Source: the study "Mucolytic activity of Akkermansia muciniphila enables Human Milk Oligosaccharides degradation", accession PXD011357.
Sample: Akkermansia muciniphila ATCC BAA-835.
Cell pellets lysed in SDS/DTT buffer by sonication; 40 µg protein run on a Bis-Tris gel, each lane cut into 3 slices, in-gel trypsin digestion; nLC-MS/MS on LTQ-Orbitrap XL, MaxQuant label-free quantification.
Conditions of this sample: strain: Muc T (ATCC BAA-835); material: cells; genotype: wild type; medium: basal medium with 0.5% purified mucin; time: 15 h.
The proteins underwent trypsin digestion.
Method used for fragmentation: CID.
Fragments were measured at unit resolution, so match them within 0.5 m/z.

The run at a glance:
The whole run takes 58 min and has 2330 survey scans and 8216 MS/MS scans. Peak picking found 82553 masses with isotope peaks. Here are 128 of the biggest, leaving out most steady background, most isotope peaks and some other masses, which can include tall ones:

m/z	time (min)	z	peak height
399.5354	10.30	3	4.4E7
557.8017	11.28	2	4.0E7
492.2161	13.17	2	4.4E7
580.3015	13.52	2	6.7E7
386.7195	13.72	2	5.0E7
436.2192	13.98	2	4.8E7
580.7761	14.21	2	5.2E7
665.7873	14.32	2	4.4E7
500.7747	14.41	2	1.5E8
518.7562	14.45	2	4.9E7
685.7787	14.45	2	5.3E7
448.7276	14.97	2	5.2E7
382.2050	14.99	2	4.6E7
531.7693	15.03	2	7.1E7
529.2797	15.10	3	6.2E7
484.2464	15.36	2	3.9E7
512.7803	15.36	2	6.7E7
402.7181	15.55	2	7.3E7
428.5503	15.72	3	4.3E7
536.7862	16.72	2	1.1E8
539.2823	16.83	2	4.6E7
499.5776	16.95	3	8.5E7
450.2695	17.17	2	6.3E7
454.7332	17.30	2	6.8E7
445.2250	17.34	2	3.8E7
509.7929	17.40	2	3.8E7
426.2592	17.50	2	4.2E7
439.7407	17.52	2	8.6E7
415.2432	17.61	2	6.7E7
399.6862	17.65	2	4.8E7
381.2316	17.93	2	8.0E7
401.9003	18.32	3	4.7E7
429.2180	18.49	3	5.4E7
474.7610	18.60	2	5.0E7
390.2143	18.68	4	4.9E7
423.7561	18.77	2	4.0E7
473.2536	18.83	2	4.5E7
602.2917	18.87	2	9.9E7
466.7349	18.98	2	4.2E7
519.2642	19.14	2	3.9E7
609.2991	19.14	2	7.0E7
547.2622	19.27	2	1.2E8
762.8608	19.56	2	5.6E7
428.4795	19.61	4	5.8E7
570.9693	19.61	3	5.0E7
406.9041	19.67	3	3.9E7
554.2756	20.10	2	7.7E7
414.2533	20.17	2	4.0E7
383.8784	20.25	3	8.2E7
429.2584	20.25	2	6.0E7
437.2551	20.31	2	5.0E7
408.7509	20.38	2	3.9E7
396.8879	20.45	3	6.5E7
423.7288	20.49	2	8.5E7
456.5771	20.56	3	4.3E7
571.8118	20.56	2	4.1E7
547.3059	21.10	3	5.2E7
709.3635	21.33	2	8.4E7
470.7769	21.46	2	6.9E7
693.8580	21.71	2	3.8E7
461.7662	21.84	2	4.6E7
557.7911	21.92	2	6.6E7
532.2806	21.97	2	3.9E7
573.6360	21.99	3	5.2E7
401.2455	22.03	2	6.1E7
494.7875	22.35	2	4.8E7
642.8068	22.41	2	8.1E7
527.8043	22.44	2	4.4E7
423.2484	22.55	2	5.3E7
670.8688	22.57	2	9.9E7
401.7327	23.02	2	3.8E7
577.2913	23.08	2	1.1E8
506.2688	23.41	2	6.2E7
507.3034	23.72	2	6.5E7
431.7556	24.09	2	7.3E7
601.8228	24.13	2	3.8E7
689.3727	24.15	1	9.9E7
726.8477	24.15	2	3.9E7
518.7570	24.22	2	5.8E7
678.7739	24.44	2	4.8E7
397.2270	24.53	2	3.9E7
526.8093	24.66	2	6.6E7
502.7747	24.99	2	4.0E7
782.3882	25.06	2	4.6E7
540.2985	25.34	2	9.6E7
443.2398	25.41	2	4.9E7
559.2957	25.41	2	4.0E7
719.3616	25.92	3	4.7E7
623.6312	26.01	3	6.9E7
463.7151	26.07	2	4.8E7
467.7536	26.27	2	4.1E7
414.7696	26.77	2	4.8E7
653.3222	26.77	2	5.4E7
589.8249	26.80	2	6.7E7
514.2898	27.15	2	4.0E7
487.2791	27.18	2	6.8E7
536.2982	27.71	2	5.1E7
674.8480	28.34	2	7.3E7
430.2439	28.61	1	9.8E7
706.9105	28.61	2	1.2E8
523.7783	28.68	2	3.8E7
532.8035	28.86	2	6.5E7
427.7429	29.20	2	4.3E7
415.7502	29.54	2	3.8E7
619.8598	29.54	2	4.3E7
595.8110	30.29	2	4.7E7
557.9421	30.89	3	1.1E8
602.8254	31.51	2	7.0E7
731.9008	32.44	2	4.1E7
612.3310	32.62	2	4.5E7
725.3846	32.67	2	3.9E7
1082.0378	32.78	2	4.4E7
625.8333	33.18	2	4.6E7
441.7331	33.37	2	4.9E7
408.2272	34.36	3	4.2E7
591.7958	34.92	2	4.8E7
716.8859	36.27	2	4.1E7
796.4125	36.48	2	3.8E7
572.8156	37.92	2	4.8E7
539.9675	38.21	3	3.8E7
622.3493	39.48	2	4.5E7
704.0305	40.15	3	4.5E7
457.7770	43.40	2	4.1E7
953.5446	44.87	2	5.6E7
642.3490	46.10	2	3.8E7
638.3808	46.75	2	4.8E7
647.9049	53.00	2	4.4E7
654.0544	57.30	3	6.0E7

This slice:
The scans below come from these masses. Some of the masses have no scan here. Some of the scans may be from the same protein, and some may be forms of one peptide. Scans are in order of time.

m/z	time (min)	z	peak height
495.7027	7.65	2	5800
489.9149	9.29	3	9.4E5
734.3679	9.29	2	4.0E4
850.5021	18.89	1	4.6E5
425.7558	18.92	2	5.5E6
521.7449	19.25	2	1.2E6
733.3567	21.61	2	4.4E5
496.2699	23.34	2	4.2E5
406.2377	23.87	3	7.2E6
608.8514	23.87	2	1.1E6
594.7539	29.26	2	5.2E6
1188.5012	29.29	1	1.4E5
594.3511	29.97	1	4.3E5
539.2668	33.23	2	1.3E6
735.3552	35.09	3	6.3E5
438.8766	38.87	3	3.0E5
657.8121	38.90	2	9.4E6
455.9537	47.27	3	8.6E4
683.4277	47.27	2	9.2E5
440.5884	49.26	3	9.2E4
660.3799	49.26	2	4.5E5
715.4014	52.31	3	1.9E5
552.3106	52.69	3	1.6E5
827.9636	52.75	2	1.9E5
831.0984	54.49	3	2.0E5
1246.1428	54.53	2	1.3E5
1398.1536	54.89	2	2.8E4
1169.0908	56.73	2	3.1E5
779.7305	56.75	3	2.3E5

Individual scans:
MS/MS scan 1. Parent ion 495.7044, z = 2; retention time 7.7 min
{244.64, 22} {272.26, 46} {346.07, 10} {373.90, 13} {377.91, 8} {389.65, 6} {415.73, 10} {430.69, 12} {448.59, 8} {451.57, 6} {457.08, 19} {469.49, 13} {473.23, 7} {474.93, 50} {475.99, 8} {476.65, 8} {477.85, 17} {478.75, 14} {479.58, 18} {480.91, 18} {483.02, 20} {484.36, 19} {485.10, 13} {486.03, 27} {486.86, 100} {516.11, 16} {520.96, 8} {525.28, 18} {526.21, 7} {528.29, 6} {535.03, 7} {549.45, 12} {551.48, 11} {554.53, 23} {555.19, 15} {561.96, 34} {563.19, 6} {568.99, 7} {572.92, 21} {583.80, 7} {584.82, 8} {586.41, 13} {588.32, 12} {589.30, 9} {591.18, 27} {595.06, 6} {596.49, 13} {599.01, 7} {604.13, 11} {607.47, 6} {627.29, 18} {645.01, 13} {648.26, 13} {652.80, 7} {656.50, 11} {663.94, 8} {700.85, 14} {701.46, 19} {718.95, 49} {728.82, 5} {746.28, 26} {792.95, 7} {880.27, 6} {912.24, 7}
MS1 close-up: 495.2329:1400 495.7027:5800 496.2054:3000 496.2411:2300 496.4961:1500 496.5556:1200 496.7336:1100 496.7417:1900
Call: DETEEDPR - 98%
Ions assigned:
272.26,y2 +PR
516.11,y4 +ED
645.01,y5 +E
746.28,y6 +T
346.07,b3 +DET
474.93,b4 +E
604.13,b5 +E
718.95,b6 +D
457.08,b4-H2O
486.86,p-H2O^2
475.99,b4 M+1

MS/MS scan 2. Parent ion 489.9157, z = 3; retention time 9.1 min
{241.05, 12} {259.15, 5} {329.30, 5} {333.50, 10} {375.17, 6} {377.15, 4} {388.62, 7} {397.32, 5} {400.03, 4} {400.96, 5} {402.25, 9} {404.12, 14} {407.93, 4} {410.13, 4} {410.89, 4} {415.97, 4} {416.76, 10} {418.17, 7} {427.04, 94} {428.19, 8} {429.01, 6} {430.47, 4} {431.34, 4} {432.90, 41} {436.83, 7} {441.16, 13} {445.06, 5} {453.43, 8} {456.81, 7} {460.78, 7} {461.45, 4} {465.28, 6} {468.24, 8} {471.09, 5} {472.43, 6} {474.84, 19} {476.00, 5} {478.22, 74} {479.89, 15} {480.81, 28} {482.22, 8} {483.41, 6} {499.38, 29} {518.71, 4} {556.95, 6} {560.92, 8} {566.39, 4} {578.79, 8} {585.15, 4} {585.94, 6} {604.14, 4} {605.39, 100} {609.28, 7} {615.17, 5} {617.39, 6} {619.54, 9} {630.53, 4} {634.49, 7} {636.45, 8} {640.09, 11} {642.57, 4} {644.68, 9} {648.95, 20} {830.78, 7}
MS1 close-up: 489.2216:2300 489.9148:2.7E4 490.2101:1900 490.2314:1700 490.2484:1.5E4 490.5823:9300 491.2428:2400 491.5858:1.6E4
Call: GNSPDPSRPVAQSR - 99%
Ions assigned:
499.38,y9^2
333.50,y9^3
605.39,y11^2 +PD
404.12,y11^3
648.95,y12^2 +S
432.90,y12^3
259.15,b3 +GNS
241.05,b3-H2O

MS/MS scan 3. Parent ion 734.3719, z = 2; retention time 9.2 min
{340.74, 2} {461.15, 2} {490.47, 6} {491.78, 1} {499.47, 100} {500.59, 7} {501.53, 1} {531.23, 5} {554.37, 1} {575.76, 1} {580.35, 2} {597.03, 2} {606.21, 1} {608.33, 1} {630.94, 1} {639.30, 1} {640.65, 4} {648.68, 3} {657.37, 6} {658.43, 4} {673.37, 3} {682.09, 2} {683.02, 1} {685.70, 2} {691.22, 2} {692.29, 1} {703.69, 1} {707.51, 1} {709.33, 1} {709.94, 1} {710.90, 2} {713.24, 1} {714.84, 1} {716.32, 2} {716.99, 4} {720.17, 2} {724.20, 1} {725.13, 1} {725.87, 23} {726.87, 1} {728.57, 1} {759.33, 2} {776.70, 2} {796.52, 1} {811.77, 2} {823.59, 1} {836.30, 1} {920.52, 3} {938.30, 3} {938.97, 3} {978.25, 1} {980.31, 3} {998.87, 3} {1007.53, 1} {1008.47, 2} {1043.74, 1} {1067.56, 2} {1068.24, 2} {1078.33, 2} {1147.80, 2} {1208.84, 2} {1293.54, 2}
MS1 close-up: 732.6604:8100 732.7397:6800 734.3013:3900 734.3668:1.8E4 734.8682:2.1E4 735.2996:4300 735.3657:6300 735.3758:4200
Call: GNSPDPSRPVAQSR - 90%
Ions assigned:
657.37,y6
499.47,y9^2 +PSR
648.68,y12^2 +SPD
490.47,y9-H2O^2

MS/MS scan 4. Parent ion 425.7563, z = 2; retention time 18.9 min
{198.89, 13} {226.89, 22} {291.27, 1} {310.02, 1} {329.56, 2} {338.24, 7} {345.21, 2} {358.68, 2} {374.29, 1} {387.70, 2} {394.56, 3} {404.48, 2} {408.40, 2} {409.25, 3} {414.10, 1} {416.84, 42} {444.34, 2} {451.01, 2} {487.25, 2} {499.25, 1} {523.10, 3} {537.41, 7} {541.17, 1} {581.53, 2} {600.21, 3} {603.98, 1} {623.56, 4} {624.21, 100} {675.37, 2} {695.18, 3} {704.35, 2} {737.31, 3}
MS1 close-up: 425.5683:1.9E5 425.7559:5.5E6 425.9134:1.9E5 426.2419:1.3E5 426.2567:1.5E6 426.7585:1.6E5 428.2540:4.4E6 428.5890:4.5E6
Call: LITNVYK - 99%
Ions assigned:
409.25,y3 +VYK
624.21,y5 +TN
737.31,y6 +I
226.89,b2 +LI
198.89,a2
416.84,p-H2O^2

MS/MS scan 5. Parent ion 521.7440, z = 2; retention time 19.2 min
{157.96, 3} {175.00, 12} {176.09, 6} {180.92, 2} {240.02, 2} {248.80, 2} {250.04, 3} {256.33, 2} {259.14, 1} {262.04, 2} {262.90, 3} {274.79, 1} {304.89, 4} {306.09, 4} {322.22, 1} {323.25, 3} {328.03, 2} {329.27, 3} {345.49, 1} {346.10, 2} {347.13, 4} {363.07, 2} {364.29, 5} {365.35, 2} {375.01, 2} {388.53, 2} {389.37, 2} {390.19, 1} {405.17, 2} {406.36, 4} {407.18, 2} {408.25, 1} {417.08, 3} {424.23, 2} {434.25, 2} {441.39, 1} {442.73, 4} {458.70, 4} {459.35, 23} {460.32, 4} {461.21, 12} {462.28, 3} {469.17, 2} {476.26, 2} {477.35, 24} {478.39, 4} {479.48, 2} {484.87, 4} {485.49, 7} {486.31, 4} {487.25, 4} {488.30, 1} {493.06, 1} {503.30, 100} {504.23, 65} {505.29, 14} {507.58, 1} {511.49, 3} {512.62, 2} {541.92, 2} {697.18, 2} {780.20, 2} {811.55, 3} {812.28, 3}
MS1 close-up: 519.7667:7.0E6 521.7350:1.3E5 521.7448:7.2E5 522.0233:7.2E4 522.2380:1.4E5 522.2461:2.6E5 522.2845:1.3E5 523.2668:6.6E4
Call: HPEIMEMR - 95%
Ions assigned:
175.00,y1 +R
364.29,b3 +HPE
477.35,b4 +I
459.35,b4-H2O
460.32,b4-H2O M+1
478.39,b4 M+1

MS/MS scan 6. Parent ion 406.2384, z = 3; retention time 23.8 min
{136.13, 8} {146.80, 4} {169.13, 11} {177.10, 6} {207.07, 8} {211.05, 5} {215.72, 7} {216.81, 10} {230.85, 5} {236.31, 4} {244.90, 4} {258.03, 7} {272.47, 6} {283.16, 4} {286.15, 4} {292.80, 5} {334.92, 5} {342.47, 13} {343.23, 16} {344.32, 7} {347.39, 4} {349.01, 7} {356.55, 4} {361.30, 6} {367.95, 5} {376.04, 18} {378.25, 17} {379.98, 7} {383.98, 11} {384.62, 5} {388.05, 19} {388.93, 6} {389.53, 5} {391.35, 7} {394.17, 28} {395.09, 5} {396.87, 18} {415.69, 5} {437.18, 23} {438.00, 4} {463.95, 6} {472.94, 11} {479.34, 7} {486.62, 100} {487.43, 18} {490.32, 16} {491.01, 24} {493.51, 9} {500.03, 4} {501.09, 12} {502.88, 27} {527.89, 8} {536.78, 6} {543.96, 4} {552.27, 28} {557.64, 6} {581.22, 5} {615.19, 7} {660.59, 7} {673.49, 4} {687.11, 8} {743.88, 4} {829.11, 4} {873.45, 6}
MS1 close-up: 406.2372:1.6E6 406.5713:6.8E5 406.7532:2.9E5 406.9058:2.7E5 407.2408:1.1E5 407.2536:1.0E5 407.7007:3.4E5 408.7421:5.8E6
Call: IMVAEAVDLKK - 99%
Ions assigned:
388.05,y3 +LKK
673.49,y6 +AVD
873.45,y8 +AE
437.18,y8^2
486.62,y9^2 +V
552.27,y10^2 +M
615.19,b6
388.93,y3 M+1

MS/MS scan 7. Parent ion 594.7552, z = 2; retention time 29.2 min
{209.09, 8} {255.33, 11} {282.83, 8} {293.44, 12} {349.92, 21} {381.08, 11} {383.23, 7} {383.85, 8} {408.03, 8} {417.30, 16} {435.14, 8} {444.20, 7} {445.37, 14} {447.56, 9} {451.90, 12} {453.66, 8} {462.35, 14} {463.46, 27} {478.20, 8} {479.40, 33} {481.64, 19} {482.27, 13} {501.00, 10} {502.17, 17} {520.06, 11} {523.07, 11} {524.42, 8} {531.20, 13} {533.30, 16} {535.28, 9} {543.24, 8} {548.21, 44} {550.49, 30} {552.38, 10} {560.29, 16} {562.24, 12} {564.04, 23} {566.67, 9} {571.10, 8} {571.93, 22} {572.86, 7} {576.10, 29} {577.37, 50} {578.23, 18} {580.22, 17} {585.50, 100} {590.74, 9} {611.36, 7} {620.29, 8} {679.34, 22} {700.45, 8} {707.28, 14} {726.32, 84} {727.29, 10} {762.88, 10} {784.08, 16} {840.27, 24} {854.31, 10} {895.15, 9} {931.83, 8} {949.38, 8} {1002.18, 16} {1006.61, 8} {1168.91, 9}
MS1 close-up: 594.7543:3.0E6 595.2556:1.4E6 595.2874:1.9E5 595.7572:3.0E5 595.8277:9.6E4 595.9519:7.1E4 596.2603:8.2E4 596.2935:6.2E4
Call: ADYIEDFC[Carbamidomethyl]R - 95%
Ions assigned:
482.27,y3 +FC[Carbamidomethyl]R
726.32,y5 +ED
349.92,b3 +ADY
707.28,b6 +IED
854.31,b7 +F
580.22,y4-NH3
550.49,y8-H2O^2
585.50,p-H2O^2
727.29,y5 M+1

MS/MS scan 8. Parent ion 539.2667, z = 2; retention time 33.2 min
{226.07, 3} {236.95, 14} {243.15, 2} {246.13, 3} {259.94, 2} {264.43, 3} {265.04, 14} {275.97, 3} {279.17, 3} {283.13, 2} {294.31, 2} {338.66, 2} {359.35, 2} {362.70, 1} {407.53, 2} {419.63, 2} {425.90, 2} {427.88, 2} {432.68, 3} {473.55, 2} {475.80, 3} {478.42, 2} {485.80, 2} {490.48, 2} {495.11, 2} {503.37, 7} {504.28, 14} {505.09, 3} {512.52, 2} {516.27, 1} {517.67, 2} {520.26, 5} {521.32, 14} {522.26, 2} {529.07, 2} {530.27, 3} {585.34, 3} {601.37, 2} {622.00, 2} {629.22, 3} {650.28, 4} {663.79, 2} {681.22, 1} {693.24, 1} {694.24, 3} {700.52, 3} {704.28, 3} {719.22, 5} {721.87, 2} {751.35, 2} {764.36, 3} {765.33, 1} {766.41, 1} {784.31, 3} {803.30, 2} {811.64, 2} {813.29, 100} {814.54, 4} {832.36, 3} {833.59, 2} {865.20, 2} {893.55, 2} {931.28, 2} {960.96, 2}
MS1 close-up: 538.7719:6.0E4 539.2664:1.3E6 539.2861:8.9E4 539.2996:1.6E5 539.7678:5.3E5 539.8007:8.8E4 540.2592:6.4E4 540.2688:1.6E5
Call: TYYQDIFK - 99%
Ions assigned:
294.31,y2 +FK
650.28,y5 +QDI
813.29,y6 +Y
265.04,b2 +TY
784.31,b6
504.28,y4-H2O
236.95,a2
530.27,p-H2O^2
505.09,y4-H2O M+1

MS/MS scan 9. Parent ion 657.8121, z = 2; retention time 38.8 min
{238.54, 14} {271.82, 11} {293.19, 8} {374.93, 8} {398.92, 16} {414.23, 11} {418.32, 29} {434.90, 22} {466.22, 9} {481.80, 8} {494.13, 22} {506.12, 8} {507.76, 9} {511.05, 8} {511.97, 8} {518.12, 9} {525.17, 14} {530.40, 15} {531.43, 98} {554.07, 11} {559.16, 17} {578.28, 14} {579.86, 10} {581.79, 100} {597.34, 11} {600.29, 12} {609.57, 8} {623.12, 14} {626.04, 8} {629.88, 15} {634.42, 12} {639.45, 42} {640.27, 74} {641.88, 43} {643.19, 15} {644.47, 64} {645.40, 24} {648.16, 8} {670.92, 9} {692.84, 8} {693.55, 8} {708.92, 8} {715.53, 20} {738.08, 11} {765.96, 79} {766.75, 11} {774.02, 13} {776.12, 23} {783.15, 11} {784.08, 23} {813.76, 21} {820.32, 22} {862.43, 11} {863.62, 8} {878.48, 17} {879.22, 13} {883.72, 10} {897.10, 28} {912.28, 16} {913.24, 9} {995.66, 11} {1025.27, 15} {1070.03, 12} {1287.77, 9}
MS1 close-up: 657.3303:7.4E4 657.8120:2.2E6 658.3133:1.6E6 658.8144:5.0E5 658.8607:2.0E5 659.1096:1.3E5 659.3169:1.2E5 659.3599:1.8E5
Call: EC[Carbamidomethyl]YFAILQDR - 99%
Ions assigned:
418.32,y3 +QDR
531.43,y4 +L
644.47,y5 +I
715.53,y6 +A
862.43,y7 +F
600.29,b4
879.22,b7-H2O
1025.27,b8 or y8
645.40,y5 M+1

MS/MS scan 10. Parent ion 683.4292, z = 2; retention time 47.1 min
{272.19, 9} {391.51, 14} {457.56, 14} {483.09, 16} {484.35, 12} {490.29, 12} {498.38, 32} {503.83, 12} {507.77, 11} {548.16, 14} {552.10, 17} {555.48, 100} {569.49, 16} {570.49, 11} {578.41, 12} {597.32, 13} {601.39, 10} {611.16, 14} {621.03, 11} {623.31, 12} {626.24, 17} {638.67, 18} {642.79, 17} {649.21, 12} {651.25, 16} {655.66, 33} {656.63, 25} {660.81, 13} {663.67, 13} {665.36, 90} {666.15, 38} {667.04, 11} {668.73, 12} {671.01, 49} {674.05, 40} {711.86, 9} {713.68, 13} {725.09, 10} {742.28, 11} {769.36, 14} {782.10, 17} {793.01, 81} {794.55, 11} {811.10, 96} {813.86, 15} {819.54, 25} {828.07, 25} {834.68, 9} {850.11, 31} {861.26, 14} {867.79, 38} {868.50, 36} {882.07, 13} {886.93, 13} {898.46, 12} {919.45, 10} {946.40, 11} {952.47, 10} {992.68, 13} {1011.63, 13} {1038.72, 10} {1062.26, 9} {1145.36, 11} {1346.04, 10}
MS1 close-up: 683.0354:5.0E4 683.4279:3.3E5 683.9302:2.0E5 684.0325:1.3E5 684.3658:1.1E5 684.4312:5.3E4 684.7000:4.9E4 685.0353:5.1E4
Call: IAVALELTGPLLR - 99%
Ions assigned:
498.38,y4
555.48,y5 +G
769.36,y7 +LT
898.46,y8 +E
1011.63,y9 +L
597.32,b6
868.50,b9 +LTG
674.05,p-H2O^2

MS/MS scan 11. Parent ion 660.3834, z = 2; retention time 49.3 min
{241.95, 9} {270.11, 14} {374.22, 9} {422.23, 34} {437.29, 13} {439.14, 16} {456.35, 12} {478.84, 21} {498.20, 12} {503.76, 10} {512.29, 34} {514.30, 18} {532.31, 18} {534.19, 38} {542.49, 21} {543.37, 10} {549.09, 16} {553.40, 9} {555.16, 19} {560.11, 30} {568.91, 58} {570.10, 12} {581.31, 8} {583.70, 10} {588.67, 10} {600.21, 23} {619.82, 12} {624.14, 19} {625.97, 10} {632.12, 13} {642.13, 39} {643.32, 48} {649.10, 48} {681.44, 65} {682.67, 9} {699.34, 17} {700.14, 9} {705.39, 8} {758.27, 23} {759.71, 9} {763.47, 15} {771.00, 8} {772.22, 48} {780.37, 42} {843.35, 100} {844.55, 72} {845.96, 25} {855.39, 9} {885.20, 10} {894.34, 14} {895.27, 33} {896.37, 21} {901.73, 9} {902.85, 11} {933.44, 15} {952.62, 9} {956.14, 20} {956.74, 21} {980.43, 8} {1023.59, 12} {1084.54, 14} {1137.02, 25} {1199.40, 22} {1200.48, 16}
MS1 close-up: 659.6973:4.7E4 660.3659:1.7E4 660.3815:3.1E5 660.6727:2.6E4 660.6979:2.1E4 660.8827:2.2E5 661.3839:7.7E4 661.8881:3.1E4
Call: ALLVNIFGGIM[Oxidation]R - 85%
Ions assigned:
549.09,y5
532.31,y5-NH3
270.11,a3

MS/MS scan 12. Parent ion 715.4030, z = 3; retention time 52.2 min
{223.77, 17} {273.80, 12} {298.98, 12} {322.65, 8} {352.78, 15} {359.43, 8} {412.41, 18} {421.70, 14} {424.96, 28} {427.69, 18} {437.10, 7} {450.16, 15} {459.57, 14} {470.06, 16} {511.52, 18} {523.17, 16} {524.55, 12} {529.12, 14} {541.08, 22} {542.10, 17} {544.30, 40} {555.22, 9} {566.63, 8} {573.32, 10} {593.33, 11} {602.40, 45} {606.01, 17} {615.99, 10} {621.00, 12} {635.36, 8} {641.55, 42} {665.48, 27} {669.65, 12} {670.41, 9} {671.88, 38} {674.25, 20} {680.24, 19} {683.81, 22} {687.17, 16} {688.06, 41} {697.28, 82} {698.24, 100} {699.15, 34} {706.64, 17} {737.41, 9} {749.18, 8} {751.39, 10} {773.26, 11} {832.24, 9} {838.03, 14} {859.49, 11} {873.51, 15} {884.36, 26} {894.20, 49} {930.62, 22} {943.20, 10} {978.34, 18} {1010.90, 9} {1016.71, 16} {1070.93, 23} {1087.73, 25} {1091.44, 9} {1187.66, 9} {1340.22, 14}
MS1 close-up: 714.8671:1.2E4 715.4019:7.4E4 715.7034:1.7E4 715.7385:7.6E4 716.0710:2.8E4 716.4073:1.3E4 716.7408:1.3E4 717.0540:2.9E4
Call: unidentified

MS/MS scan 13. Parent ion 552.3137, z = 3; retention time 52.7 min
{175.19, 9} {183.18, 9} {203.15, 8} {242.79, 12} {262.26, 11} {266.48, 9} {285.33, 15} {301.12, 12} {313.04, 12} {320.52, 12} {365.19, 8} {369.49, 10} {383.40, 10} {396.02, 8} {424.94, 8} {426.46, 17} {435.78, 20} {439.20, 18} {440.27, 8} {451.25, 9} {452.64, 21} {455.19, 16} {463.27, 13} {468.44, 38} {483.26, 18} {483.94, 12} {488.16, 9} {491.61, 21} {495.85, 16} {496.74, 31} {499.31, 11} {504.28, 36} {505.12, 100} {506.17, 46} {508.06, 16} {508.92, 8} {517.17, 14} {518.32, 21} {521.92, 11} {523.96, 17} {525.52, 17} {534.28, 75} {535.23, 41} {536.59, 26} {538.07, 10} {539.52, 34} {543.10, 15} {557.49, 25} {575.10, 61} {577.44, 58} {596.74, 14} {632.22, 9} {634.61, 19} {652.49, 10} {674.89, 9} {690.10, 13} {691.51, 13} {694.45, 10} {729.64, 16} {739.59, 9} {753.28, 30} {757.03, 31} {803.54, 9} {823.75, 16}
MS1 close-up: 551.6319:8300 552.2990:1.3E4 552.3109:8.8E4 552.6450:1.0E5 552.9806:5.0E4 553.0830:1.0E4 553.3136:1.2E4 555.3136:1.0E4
Call: AAPAEDALILIAPFSR - 90%
Ions assigned:
175.19,y1 +R
262.26,y2 +S
577.44,y5 +APF
803.54,y7 +LI
757.03,y14^2
483.26,b10^2
575.10,b12^2 +IA

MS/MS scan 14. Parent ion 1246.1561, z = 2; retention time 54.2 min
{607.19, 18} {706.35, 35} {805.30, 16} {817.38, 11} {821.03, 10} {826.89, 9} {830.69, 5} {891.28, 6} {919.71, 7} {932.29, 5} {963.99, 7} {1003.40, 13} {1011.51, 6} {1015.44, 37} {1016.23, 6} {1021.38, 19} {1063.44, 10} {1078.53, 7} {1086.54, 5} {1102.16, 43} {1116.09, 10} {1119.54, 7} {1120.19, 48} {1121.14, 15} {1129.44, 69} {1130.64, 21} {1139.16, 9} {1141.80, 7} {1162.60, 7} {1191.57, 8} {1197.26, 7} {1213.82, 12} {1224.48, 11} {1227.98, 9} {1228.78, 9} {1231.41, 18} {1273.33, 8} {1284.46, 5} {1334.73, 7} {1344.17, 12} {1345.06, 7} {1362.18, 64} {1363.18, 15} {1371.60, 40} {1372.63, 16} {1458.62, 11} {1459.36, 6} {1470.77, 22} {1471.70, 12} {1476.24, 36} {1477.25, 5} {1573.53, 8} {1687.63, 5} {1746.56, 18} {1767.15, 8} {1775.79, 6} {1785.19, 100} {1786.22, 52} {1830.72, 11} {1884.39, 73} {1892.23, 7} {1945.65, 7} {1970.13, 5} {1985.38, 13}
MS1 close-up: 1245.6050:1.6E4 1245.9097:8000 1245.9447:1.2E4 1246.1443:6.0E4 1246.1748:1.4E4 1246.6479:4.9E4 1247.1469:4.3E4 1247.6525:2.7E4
Call: LFTALDC[Carbamidomethyl]SLVEINPLVVTTDDR - 90%
Ions assigned:
607.19,y5
706.35,y6 +V
805.30,y7 +V
1015.44,y9 +PL
1129.44,y10 +N
1371.60,y12 +EI
1470.77,y13 +V
1830.72,y16 +C[Carbamidomethyl]SL
1116.09,y20^2
821.03,b7
1021.38,b9 +SL
1120.19,b10 +V
1573.53,b14
1224.48,y11-H2O
826.89,y15-H2O^2
891.28,b8-NH3
1003.40,b9-H2O
1231.41,b11-H2O
1458.62,b13-H2O
1334.73,a12
1121.14,b10 M+1
1130.64,y10 M+1
1372.63,y12 M+1
1471.70,y13 M+1

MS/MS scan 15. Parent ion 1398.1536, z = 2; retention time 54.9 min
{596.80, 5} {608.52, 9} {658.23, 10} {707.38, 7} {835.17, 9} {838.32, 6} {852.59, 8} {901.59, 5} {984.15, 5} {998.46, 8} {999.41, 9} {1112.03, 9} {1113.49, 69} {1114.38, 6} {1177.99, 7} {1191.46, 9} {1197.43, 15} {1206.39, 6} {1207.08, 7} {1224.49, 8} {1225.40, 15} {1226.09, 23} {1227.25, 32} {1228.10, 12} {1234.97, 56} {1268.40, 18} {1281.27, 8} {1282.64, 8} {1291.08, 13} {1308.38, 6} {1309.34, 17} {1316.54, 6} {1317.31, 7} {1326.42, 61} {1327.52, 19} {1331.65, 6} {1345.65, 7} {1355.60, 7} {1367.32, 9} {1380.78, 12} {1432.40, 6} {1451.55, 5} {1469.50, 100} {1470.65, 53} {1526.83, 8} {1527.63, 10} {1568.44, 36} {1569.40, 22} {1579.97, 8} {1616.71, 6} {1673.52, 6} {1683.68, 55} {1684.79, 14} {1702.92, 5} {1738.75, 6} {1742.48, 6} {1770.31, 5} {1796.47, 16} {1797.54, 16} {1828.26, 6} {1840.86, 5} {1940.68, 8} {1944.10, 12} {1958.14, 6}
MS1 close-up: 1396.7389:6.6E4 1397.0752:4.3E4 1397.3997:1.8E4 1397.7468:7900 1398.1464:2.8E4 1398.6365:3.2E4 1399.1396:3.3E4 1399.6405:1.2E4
Call: YYGGEPANFLDVGGSATEEMVTNAFR - 99%
Ions assigned:
707.38,y6
838.32,y7 +M
1197.43,y10 +TEE
1268.40,y11 +A
1355.60,y12 +S
1469.50,y14 +GG
1568.44,y15 +V
1683.68,y16 +D
1796.47,y17 +L
1113.49,y21^2
1177.99,y22^2 +E
1206.39,y23^2 +G
1234.97,y24^2 +G
1316.54,y25^2 +Y
999.41,b9
1227.25,b11 +LD
1326.42,b12 +V
1527.63,b15 +GGS
1451.55,y14-H2O
1226.09,y24-H2O^2
835.17,b8-NH3
1308.38,b12-H2O
1309.34,b12-NH3
1940.68,b19-NH3
1228.10,b11 M+1
1327.52,b12 M+1
1470.65,y14 M+1
1569.40,y15 M+1
1684.79,y16 M+1
1797.54,y17 M+1

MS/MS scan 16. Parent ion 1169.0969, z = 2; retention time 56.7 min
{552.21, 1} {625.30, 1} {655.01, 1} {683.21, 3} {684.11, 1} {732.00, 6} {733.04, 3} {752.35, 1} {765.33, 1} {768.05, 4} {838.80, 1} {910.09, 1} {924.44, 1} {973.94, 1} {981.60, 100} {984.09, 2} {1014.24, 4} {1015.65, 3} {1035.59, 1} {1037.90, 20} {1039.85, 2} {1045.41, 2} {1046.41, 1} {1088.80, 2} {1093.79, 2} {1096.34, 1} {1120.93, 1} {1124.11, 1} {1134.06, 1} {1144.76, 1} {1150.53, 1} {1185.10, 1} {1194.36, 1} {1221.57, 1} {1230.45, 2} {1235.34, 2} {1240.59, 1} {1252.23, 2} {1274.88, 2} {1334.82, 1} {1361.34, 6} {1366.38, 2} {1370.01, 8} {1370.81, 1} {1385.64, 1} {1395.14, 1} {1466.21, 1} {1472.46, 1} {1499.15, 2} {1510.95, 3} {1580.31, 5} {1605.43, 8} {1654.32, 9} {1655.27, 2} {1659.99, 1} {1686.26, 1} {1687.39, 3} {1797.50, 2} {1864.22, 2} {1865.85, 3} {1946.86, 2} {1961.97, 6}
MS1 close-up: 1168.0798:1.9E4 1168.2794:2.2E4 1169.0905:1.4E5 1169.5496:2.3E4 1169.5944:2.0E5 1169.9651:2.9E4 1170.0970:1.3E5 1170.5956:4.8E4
Call: YVLPPLPYAYDALEPMLDEK - 90%
Ions assigned:
732.00,y6
1654.32,y14
981.60,y17^2 +PPL
1037.90,y18^2 +L
683.21,b6
1014.24,b9 +PYA
1605.43,b14
684.11,b6 M+1
733.04,y6 M+1
1655.27,y14 M+1

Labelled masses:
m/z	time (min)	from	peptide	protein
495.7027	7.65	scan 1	DETEEDPR	sucC
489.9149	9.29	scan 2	GNSPDPSRPVAQSR	Major facilitator superfamily MFS_1 (B2UKX3)
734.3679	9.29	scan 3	GNSPDPSRPVAQSR	Major facilitator superfamily MFS_1 (B2UKX3)
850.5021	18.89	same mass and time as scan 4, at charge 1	LITNVYK	sucC
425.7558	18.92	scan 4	LITNVYK	sucC
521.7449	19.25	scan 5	HPEIMEMR	sucC
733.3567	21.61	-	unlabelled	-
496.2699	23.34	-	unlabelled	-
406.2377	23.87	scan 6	IMVAEAVDLKK	sucC
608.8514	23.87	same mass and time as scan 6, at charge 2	IMVAEAVDLKK	sucC
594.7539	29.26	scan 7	ADYIEDFC[Carbamidomethyl]R	Superoxide dismutase (B2ULM5)
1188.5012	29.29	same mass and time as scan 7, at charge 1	ADYIEDFC[Carbamidomethyl]R	Superoxide dismutase (B2ULM5)
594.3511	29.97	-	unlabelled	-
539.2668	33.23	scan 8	TYYQDIFK	Major facilitator superfamily MFS_1 (B2UKX3)
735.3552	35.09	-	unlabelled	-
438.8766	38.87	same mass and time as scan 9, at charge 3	EC[Carbamidomethyl]YFAILQDR	sucC
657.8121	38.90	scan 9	EC[Carbamidomethyl]YFAILQDR	sucC
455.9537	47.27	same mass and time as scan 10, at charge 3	IAVALELTGPLLR	sucC
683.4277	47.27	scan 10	IAVALELTGPLLR	sucC
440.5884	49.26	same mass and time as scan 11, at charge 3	ALLVNIFGGIM[Oxidation]R	sucC
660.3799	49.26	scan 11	ALLVNIFGGIM[Oxidation]R	sucC
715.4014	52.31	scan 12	unlabelled	-
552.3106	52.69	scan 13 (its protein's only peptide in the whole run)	AAPAEDALILIAPFSR	Lipid A biosynthesis acyltransferase (B2ULH5) (rests on one peptide)
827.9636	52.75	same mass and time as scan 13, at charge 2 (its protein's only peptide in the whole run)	AAPAEDALILIAPFSR	Lipid A biosynthesis acyltransferase (B2ULH5) (rests on one peptide)
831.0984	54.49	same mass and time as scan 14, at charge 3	LFTALDC[Carbamidomethyl]SLVEINPLVVTTDDR	sucC
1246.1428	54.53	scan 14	LFTALDC[Carbamidomethyl]SLVEINPLVVTTDDR	sucC
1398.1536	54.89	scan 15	YYGGEPANFLDVGGSATEEMVTNAFR	sucC
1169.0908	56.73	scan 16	YVLPPLPYAYDALEPMLDEK	Superoxide dismutase (B2ULM5)
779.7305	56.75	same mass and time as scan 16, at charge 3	YVLPPLPYAYDALEPMLDEK	Superoxide dismutase (B2ULM5)

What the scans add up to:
- Scans 1, 4, 5, 6, 9, 10, 11, 14 and 15: 9 peptides of Succinate--CoA ligase [ADP-forming] subunit beta (sucC, B2UMH5). These scans cover residues 103-123, 170-182, 187-215, 233-248, 285-310 and 320-331 of its 393 residues.
- Scans 2, 3 and 8: 2 peptides of Major facilitator superfamily MFS_1 (Amuc_1424, B2UKX3). These scans cover residues 94-101 and 305-318 of its 850 residues.
- Scans 7 and 16: 2 peptides of Superoxide dismutase (Amuc_1592, B2ULM5). These scans cover residues 17-36 and 189-197 of its 214 residues.